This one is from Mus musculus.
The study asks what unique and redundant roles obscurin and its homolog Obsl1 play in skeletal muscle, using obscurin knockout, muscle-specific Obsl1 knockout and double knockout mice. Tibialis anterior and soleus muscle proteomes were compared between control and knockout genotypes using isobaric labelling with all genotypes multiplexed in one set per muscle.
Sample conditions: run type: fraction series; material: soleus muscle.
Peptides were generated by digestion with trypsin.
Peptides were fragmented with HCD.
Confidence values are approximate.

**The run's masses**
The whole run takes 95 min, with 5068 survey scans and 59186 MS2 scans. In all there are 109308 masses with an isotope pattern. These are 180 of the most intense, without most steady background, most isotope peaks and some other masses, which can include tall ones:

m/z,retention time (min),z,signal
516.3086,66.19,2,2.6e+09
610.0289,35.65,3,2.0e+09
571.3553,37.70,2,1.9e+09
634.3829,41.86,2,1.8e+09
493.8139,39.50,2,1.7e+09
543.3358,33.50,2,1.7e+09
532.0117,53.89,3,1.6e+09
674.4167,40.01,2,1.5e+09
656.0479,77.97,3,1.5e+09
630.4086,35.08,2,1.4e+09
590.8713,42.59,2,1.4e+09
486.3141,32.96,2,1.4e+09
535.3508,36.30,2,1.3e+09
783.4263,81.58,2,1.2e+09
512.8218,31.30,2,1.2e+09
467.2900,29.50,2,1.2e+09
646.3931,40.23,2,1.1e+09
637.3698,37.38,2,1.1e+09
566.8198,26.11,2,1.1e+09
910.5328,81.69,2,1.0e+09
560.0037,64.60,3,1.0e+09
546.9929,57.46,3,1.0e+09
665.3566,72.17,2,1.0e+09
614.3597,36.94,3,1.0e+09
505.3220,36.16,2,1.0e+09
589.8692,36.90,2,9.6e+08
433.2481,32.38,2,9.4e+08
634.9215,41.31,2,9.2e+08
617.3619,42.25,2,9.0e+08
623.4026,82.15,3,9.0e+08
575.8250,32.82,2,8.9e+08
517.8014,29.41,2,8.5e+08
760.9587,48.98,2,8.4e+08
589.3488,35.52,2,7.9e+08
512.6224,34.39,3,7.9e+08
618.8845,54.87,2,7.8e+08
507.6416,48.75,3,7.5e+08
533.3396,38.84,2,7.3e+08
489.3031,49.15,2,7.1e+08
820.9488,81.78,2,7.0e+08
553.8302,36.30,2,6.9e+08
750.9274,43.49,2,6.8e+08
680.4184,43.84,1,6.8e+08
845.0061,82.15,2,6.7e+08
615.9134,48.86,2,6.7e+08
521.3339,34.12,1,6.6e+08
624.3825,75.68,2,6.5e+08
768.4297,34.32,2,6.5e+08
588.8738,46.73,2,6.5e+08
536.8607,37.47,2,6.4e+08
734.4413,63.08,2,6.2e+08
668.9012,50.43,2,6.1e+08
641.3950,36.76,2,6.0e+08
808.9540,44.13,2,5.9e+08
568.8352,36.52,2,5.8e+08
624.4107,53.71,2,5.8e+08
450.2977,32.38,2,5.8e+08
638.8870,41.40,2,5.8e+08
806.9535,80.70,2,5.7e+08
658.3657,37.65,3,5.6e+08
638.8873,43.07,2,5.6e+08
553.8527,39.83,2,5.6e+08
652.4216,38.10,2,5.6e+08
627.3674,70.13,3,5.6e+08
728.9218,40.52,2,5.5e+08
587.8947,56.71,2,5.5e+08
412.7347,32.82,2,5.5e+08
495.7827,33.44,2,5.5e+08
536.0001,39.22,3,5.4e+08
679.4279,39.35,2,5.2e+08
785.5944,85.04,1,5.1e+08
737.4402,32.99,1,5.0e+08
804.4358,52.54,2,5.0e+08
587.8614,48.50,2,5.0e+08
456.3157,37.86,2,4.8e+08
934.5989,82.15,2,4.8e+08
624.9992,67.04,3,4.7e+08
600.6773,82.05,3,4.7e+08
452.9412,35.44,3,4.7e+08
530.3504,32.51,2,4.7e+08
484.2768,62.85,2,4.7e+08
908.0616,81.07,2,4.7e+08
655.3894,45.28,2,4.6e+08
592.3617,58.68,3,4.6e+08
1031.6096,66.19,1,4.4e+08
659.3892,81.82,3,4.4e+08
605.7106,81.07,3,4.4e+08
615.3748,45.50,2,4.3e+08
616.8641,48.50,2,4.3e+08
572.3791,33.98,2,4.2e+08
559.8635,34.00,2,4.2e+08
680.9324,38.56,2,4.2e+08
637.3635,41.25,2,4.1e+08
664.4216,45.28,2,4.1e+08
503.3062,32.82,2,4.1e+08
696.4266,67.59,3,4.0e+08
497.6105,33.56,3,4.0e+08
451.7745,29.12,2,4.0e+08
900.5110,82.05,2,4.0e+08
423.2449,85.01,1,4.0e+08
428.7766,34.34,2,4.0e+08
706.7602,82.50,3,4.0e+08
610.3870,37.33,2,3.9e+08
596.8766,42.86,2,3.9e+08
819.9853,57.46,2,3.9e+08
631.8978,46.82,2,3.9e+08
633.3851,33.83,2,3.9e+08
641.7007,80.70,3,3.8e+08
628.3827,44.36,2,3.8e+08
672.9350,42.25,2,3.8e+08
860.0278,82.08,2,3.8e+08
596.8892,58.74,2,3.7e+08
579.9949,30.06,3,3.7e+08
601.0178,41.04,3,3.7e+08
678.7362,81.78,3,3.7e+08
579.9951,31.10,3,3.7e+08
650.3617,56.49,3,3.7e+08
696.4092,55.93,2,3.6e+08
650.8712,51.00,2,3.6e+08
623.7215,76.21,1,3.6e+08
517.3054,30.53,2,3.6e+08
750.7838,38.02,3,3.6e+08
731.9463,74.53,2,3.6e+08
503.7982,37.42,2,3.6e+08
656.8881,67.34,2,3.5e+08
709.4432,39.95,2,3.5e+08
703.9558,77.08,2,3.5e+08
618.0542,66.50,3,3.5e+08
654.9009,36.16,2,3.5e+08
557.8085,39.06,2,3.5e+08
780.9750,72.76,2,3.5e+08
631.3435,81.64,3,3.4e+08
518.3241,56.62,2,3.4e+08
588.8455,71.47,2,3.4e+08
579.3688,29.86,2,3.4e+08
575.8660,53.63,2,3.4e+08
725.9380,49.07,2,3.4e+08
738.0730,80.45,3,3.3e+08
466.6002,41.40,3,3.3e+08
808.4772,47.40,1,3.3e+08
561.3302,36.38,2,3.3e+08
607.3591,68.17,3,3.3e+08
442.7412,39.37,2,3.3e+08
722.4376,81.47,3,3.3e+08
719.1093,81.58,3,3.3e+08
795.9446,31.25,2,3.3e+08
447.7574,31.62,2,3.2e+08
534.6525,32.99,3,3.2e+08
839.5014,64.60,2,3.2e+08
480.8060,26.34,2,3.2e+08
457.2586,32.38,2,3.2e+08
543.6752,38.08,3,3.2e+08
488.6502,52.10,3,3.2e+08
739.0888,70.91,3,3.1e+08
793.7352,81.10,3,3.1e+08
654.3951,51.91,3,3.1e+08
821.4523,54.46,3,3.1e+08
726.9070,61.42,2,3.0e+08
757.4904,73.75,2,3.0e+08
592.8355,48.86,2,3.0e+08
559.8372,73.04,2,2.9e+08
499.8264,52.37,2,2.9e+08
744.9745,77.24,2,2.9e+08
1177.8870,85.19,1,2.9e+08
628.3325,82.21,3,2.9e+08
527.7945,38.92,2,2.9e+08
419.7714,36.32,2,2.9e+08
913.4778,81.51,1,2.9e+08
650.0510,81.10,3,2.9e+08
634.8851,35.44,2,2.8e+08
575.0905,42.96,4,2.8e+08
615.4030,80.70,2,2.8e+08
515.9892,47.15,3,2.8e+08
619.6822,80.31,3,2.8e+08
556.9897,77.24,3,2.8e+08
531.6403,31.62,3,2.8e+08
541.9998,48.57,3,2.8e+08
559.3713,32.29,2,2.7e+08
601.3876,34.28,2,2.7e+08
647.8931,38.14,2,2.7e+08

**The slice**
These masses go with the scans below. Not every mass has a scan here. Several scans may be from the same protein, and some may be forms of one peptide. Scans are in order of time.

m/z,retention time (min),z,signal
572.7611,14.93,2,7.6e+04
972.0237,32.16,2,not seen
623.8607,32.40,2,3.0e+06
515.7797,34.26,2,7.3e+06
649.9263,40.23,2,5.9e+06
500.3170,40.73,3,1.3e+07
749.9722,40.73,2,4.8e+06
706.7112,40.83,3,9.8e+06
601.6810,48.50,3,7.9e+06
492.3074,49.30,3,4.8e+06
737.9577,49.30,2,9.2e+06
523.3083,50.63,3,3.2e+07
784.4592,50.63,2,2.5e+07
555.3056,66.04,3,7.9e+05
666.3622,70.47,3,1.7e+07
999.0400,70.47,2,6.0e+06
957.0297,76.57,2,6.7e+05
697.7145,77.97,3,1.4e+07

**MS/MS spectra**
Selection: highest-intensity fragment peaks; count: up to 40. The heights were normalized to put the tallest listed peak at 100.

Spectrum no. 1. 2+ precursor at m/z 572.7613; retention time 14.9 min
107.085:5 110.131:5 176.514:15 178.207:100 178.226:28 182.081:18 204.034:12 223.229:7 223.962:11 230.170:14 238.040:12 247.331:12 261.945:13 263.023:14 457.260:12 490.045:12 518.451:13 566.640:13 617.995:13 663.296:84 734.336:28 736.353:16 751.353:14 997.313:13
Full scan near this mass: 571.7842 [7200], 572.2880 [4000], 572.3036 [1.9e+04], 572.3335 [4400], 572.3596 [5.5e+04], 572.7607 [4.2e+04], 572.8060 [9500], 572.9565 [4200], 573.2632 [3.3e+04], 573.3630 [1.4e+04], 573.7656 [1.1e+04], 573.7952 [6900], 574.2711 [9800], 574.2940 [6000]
Peak annotations:
182.081,y1 +Y
663.296,b4
734.336,b5 +A
230.170,cleaved tag
Assignment: [+229.1629]-ASC[+57.0215]DAQTY (uncertain, 55%); alternatively none of these (uncertain, 45%)

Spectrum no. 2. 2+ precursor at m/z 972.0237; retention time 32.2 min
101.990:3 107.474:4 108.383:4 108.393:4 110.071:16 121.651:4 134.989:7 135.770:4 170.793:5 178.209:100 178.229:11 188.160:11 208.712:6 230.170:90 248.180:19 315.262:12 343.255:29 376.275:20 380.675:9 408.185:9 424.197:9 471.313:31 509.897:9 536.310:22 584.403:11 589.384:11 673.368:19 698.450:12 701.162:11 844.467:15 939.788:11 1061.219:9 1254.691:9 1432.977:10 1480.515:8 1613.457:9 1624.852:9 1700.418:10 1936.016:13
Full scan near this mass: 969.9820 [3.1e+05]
Peak annotations:
376.275,y1 +K[+229.1629]
536.310,y2 +C[+57.0215]
673.368,y3 +H
343.255,b1 +[+229.1629]-L
471.313,b2 +Q
584.403,b3 +I
698.450,b4 +N
315.262,a1
110.071,imm H
230.170,cleaved tag
Assignment: [+229.1629]-LQINAQNC[+57.0215]VHC[+57.0215]K[+229.1629] (secure, 99%)

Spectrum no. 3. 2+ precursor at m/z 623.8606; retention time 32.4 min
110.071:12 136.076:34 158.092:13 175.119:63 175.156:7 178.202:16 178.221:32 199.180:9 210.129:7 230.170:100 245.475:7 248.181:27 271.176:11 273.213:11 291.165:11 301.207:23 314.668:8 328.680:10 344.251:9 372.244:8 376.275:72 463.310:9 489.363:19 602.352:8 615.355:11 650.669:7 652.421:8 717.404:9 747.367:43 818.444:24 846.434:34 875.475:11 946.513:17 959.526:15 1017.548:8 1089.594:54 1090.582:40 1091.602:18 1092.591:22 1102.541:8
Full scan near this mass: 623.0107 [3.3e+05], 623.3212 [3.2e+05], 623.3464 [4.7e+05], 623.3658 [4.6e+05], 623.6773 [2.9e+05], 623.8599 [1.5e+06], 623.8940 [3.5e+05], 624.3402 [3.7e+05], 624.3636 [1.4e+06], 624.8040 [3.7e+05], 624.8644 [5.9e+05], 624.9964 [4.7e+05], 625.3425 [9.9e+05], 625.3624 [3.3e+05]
Peak annotations:
175.119,y1 +R
717.404,y6
875.475,y8 +GT
946.513,y9 +A
301.207,b1 +[+229.1629]-A
372.244,b2 +A
747.367,b6
846.434,b7 +V
959.526,b8 +L
158.092,y1-NH3
271.176,y2-NH3
273.213,a1
344.251,a2
818.444,a7
615.355,p-NH3²⁺
230.170,cleaved tag
Assignment: [+229.1629]-AAGTC[+57.0215]GVLLR (secure, 99%)

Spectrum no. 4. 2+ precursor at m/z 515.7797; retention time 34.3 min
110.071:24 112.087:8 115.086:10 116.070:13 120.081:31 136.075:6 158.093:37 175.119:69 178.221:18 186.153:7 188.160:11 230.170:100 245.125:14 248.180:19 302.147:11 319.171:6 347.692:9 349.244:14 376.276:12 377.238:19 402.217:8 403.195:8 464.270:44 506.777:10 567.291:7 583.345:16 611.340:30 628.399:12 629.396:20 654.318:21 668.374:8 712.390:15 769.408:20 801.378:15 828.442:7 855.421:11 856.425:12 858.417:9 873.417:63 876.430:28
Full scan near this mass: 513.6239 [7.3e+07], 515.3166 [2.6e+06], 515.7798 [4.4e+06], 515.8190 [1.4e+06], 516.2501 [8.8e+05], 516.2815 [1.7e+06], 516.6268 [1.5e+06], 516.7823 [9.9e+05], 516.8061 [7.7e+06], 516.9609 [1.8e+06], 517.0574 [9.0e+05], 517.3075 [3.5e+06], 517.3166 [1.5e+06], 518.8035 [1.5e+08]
Peak annotations:
175.119,y1 +R
319.171,y3 +GS
567.291,y5 +FT
654.318,y6 +S
377.238,b1 +[+229.1629]-F
464.270,b2 +S
611.340,b3 +F
712.390,b4 +T
769.408,b5 +G
856.425,b6 +S
158.093,y1-NH3
245.125,y2-NH3
302.147,y3-NH3
403.195,y4-NH3
349.244,a1
583.345,a3
828.442,a6
506.777,p-H2O²⁺
112.087,imm R-NH3
120.081,imm F
230.170,cleaved tag
Assignment: [+229.1629]-FSFTGSR (secure, 98%)

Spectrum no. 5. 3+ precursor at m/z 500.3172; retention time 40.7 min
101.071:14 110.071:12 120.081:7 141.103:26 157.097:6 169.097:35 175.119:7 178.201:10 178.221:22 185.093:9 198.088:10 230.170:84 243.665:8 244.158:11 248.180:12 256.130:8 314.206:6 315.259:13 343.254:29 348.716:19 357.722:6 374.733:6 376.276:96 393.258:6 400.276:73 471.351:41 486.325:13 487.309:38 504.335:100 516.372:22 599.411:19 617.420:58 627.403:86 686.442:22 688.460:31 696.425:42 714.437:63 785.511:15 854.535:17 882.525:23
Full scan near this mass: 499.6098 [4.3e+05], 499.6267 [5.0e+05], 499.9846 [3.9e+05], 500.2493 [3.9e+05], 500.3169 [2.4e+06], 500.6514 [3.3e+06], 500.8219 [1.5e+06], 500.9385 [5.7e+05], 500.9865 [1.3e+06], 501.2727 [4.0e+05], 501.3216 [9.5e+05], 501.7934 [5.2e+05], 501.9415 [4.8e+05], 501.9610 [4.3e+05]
Peak annotations:
376.276,y1 +K[+229.1629]
504.335,y2 +Q
617.420,y3 +L
688.460,y4 +A
785.511,y5 +P
393.258,y5²⁺
343.254,b1 +[+229.1629]-L
400.276,b2 +G
627.403,b4 +VQ
714.437,b5 +S
882.525,b7 +PA
486.325,y2-H2O
487.309,y2-NH3
244.158,y2-NH3²⁺
599.411,y3-H2O
854.535,y6-H2O
696.425,b5-H2O
315.259,a1
471.351,a3
686.442,a5
141.103,int PA-CO
157.097,int GV
169.097,int PA
185.093,int SP
256.130,int SPA
101.071,imm Q
230.170,cleaved tag
Assignment: [+229.1629]-LGVQSPALQK[+229.1629] (secure, 99%)

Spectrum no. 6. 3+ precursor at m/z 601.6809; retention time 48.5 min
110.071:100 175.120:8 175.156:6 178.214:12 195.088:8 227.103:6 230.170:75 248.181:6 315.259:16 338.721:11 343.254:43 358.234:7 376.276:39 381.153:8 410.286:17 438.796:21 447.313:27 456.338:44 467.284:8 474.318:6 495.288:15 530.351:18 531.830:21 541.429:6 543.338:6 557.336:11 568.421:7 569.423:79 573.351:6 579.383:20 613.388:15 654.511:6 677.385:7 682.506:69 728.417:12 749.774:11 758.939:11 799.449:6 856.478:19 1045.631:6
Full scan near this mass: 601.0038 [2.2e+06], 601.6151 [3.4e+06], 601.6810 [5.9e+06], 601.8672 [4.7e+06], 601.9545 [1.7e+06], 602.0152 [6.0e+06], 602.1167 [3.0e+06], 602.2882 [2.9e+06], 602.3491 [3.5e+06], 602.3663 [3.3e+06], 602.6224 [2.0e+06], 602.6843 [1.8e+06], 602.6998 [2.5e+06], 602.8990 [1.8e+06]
Peak annotations:
376.276,y1 +K[+229.1629]
447.313,y2 +A
343.254,b1 +[+229.1629]-L
456.338,b2 +L
569.423,b3 +L
682.506,b4 +L
410.286,b5²⁺ +H
438.796,b6²⁺ +G
474.318,b7²⁺ +A
531.830,b8²⁺ +D
530.351,y3-CH4SO
677.385,y4-CH4SO
315.259,a1
541.429,a3
654.511,a4
195.088,int HG
381.153,int HGAD
110.071,imm H
230.170,cleaved tag
Assignment: [+229.1629]-LLLLHGADM[+15.9949]M[+15.9949]AK[+229.1629] (secure, 99%)

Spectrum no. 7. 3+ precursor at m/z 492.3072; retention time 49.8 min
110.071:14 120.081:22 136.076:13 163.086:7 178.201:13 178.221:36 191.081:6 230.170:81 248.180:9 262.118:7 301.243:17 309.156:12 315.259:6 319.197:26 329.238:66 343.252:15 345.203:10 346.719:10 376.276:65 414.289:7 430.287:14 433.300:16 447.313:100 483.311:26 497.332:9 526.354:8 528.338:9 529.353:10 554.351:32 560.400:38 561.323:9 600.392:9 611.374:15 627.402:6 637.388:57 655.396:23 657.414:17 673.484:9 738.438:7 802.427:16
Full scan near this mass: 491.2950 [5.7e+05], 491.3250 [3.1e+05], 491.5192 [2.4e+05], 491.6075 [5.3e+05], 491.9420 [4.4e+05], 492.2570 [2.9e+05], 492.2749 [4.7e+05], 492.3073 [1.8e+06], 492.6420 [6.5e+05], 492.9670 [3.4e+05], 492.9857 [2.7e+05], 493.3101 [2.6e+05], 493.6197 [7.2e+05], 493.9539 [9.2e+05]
Peak annotations:
376.276,y1 +K[+229.1629]
447.313,y2 +A
560.400,y3 +L
673.484,y4 +L
329.238,b1 +[+229.1629]-V
483.311,b3 +PG
554.351,b4 +A
655.396,b5 +T
802.427,b6 +M[+15.9949]
430.287,y2-NH3
637.388,b5-H2O
738.438,b6-CH4SO
301.243,a1
526.354,a4
627.402,a5
230.170,cleaved tag
Assignment: [+229.1629]-VPGATM[+15.9949]LLAK[+229.1629] (secure, 99%)

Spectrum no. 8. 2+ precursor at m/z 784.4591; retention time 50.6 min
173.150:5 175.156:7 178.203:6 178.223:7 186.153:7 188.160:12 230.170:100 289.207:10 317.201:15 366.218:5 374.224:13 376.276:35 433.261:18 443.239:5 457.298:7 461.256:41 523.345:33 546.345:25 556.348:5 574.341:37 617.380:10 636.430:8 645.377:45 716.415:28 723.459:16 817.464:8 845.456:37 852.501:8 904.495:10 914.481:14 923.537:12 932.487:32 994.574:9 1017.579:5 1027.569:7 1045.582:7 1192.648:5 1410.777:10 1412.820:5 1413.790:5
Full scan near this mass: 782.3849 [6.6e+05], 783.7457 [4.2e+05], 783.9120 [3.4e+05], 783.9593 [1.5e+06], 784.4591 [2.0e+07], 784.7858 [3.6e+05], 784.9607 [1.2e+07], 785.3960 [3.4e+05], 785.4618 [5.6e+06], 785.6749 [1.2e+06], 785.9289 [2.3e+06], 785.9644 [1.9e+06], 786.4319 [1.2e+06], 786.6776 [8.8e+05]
Peak annotations:
376.276,y1 +K[+229.1629]
523.345,y2 +F
636.430,y3 +I
723.459,y4 +S
852.501,y5 +E
923.537,y6 +A
994.574,y7 +A
317.201,b1 +[+229.1629]-S
374.224,b2 +G
461.256,b3 +S
574.341,b4 +L
645.377,b5 +A
716.415,b6 +A
845.456,b7 +E
932.487,b8 +S
1045.582,b9 +I
1192.648,b10 +F
914.481,b8-H2O
1027.569,b9-H2O
289.207,a1
433.261,a3
546.345,a4
617.380,a5
817.464,a7
904.495,a8
1017.579,a9
230.170,cleaved tag
Assignment: [+229.1629]-SGSLAAESIFK[+229.1629] (secure, 99%)

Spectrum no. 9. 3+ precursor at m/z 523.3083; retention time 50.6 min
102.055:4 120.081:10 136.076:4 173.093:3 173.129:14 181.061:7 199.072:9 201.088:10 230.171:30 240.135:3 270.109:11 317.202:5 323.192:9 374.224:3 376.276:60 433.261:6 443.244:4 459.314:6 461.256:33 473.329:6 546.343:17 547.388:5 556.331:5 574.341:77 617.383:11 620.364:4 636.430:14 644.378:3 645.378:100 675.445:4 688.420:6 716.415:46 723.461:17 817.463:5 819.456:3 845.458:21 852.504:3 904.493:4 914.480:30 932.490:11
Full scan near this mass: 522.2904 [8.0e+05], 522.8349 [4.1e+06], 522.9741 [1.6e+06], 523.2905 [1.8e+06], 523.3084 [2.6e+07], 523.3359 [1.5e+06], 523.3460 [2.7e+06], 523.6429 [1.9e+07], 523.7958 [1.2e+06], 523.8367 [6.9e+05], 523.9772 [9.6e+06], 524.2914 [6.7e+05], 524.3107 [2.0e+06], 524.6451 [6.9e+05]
Same neutral mass as scan 8, in a different charge state and at about the same time. Shared peaks include that scan's b5, b6, b7, b8, y1, y3, y4 and y5.
Peak annotations:
376.276,y1 +K[+229.1629]
636.430,y3 +IF
723.461,y4 +S
852.504,y5 +E
317.202,b1 +[+229.1629]-S
374.224,b2 +G
461.256,b3 +S
574.341,b4 +L
645.378,b5 +A
716.415,b6 +A
845.458,b7 +E
932.490,b8 +S
443.244,b3-H2O
556.331,b4-H2O
914.480,b8-H2O
433.261,a3
546.343,a4
617.383,a5
688.420,a6
817.463,a7
904.493,a8
173.093,int AE-CO
201.088,int AE
102.055,imm E
120.081,imm F
230.171,cleaved tag
Assignment: [+229.1629]-SGSLAAESIFK[+229.1629] (secure, 99%)

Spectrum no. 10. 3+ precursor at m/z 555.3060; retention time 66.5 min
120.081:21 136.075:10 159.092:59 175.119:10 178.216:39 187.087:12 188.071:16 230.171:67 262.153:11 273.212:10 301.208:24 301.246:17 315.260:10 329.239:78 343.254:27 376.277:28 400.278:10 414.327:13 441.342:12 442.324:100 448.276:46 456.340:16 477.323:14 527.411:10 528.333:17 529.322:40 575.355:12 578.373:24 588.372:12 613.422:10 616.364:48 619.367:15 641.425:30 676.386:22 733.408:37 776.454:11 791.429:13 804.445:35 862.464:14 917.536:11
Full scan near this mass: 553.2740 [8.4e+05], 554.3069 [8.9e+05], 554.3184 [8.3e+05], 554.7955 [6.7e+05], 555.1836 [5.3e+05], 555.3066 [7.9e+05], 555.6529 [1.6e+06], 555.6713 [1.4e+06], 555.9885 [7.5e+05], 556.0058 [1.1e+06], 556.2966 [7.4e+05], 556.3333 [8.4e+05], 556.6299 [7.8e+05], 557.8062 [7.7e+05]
Peak annotations:
175.119,y1 +R
262.153,y2 +S
575.355,y5 +SIL
791.429,y7 +DT
862.464,y8 +A
301.208,b1 +[+229.1629]-A
448.276,b2 +F
616.364,b4 +PA
273.212,a1
588.372,a4
120.081,imm F
159.092,imm W
230.171,cleaved tag
Assignment: [+229.1629]-AFPAWADTSILSR (secure, 99%)

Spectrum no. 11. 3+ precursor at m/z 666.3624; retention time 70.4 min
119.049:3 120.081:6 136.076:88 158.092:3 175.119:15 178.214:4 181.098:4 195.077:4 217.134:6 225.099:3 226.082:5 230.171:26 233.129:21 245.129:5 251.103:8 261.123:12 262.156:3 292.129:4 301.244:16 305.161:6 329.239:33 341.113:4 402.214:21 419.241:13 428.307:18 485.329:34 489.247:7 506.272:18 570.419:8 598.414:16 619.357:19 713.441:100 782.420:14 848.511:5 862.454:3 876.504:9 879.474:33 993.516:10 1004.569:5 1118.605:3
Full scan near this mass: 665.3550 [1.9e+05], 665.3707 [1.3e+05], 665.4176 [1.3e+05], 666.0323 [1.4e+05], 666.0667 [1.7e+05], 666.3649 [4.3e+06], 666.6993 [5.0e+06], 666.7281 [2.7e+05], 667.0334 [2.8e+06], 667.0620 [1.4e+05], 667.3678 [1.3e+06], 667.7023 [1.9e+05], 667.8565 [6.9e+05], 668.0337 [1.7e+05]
Peak annotations:
175.119,y1 +R
419.241,y3 +PF
506.272,y4 +S
619.357,y5 +L
782.420,y6 +Y
879.474,y7 +P
993.516,y8 +N
329.239,b1 +[+229.1629]-V
428.307,b2 +V
485.329,b3 +G
598.414,b4 +L
713.441,b5 +D
876.504,b6 +Y
1004.569,b7 +Q
1118.605,b8 +N
158.092,y1-NH3
305.161,y2-NH3
402.214,y3-NH3
489.247,y4-NH3
245.129,y4-NH3²⁺
862.454,y7-NH3
301.244,a1
570.419,a4
848.511,a6
233.129,int PY-CO
261.123,int PY
292.129,int YQ
120.081,imm F
136.076,imm Y
230.171,cleaved tag
Assignment: [+229.1629]-VVGLDYQNPYLSPFR (secure, 99%)

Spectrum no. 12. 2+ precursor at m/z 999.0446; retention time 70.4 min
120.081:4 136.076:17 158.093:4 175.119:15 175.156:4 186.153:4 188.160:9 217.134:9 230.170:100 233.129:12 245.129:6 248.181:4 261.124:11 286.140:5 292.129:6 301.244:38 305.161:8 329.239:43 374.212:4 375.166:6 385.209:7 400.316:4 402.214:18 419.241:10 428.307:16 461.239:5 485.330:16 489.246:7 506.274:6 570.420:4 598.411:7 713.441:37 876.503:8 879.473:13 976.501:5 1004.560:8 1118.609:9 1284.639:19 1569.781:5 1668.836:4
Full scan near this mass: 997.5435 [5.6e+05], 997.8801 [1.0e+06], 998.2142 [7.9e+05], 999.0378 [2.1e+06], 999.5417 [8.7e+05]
The same neutral mass as scan 11, at another charge and at about the same time. The peaks in common include that scan's b5, b6, b7, b8, y1, y3, y4 and y7.
Peak annotations:
175.119,y1 +R
419.241,y3 +PF
506.274,y4 +S
879.473,y7 +PYL
1284.639,y10 +YQN
1569.781,y13 +GLD
1668.836,y14 +V
329.239,b1 +[+229.1629]-V
428.307,b2 +V
485.330,b3 +G
598.411,b4 +L
713.441,b5 +D
876.503,b6 +Y
1004.560,b7 +Q
1118.609,b8 +N
158.093,y1-NH3
305.161,y2-NH3
402.214,y3-NH3
489.246,y4-NH3
301.244,a1
400.316,a2
570.420,a4
217.134,int PF-CO
233.129,int PY-CO
245.129,int PF
261.124,int PY
286.140,int GLD
292.129,int YQ
375.166,int NPY
385.209,int VGLD
461.239,int PYLS
120.081,imm F
136.076,imm Y
230.170,cleaved tag
Assignment: [+229.1629]-VVGLDYQNPYLSPFR (probable, 90%)

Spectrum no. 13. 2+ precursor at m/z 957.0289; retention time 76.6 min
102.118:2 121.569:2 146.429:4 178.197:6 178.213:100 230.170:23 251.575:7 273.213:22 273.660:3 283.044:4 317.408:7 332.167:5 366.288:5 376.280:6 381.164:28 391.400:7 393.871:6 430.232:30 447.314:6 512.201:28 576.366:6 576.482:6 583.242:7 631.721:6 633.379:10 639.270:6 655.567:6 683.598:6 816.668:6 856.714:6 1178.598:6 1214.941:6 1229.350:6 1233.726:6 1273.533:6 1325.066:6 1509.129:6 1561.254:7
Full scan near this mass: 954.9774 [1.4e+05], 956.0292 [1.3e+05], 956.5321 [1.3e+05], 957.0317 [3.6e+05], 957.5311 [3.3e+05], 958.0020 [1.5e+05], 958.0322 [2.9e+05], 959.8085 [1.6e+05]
Peak annotations:
376.280,y1 +K[+229.1629]
447.314,y2 +A
576.366,y3 +E
633.379,y4 +G
381.164,b1 +[+229.1629]-C[+47.9847]
512.201,b2 +M
583.242,b3 +A
230.170,cleaved tag
Assignment: [+229.1629]-C[+47.9847]MALSTAILVGEAK[+229.1629] (probable, 90%)

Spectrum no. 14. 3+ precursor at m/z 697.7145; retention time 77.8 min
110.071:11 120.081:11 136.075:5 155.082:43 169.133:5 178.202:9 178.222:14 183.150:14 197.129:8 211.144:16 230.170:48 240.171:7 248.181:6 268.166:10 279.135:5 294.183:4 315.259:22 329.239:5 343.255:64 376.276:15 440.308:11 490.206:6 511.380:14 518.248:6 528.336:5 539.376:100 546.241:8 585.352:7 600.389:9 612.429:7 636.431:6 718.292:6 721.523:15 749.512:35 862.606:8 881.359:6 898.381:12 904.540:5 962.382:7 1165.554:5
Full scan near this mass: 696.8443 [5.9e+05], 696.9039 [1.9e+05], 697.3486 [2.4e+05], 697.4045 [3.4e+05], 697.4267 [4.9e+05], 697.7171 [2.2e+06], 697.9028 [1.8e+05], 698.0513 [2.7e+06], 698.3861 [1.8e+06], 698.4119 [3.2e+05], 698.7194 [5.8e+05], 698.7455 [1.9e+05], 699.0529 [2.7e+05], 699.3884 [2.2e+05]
Peak annotations:
490.206,y4
718.292,y6 +NN
962.382,y8 +PM[+15.9949]
343.255,b1 +[+229.1629]-I
440.308,b2 +P
539.376,b3 +V
636.431,b4 +P
749.512,b5 +I
862.606,b6 +L
898.381,y8-CH4SO
315.259,a1
511.380,a3
721.523,a5
155.082,int PG
169.133,int PV-CO
183.150,int PI-CO
197.129,int PV
211.144,int PI
268.166,int LPG
294.183,int PVP
110.071,imm H
136.075,imm Y
230.170,cleaved tag
Assignment: [+229.1629]-IPVPILPGLPM[+15.9949]NNHGNY (probable, 95%)

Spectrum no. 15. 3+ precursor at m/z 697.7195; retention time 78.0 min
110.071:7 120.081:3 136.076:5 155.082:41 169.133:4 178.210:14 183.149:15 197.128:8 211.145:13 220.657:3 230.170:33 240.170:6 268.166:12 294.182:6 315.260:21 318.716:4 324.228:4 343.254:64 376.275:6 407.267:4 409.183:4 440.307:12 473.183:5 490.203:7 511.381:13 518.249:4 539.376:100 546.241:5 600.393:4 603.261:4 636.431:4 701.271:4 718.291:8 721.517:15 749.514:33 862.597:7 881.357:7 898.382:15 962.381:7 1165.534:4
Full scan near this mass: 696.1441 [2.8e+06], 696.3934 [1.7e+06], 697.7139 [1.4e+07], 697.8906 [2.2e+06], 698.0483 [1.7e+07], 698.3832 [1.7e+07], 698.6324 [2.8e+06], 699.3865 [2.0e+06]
Same precursor as scan 14 and at about the same time. Shared peaks include that scan's b2, b3, b4, b5, b6, y4, y6 and y8.
Peak annotations:
490.203,y4
718.291,y6 +NN
962.381,y8 +PM[+15.9949]
343.254,b1 +[+229.1629]-I
440.307,b2 +P
539.376,b3 +V
636.431,b4 +P
749.514,b5 +I
862.597,b6 +L
473.183,y4-NH3
701.271,y6-NH3
898.382,y8-CH4SO
1165.534,y11-CH4SO
315.260,a1
511.381,a3
721.517,a5
155.082,int PG
169.133,int PV-CO
183.149,int PI-CO
197.128,int PV
211.145,int PI
268.166,int LPG
294.182,int PVP
324.228,int PIL
407.267,int PVPI
110.071,imm H
136.076,imm Y
230.170,cleaved tag
Assignment: [+229.1629]-IPVPILPGLPM[+15.9949]NNHGNY (probable, 85%); alternatively none of these (outside chance, 15%)

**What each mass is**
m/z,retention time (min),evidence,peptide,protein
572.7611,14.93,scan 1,[+229.1629]-ASC[+57.0215]DAQTY (uncertain),"Etfdh, if the peptide is right"
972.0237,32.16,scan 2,[+229.1629]-LQINAQNC[+57.0215]VHC[+57.0215]K[+229.1629],Etfdh
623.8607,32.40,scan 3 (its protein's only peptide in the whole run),[+229.1629]-AAGTC[+57.0215]GVLLR,Mrpl2 (rests on one peptide)
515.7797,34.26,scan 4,[+229.1629]-FSFTGSR,Aldh6a1
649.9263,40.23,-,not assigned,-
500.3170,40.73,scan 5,[+229.1629]-LGVQSPALQK[+229.1629],Ankrd2
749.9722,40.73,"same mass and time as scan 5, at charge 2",[+229.1629]-LGVQSPALQK[+229.1629],Ankrd2
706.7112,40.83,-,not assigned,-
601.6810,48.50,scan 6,[+229.1629]-LLLLHGADM[+15.9949]M[+15.9949]AK[+229.1629],Ankrd2
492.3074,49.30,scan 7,[+229.1629]-VPGATM[+15.9949]LLAK[+229.1629],Aldh6a1
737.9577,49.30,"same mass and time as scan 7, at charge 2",[+229.1629]-VPGATM[+15.9949]LLAK[+229.1629],Aldh6a1
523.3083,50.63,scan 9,[+229.1629]-SGSLAAESIFK[+229.1629],Etfdh
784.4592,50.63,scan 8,[+229.1629]-SGSLAAESIFK[+229.1629],Etfdh
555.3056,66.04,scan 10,[+229.1629]-AFPAWADTSILSR,Aldh6a1
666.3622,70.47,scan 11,[+229.1629]-VVGLDYQNPYLSPFR,Etfdh
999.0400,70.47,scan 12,[+229.1629]-VVGLDYQNPYLSPFR,Etfdh
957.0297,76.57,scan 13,[+229.1629]-C[+47.9847]MALSTAILVGEAK[+229.1629],Aldh6a1
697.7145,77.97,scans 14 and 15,[+229.1629]-IPVPILPGLPM[+15.9949]NNHGNY,Etfdh

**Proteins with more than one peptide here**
- Scans 2, 8, 9, 11, 12, 14 and 15: 4 peptides of Electron transfer flavoprotein-ubiquinone oxidoreductase, mitochondrial (Etfdh, Q921G7). These scans cover residues 155-171, 323-337, 405-415 and 578-589 of its 616 residues. Scan 1 may belong here too.
- Scans 4, 7, 10 and 13: 4 peptides of Methylmalonate-semialdehyde/malonate-semialdehyde dehydrogenase [acylating], mitochondrial (Aldh6a1, Q9EQ20). These scans cover residues 89-101, 214-223, 317-330 and 482-488 of its 535 residues.
- Scans 5 and 6: 2 peptides of Ankyrin repeat domain-containing protein 2 (Ankrd2, Q9WV06). These scans cover residues 48-57 and 267-278 of its 328 residues.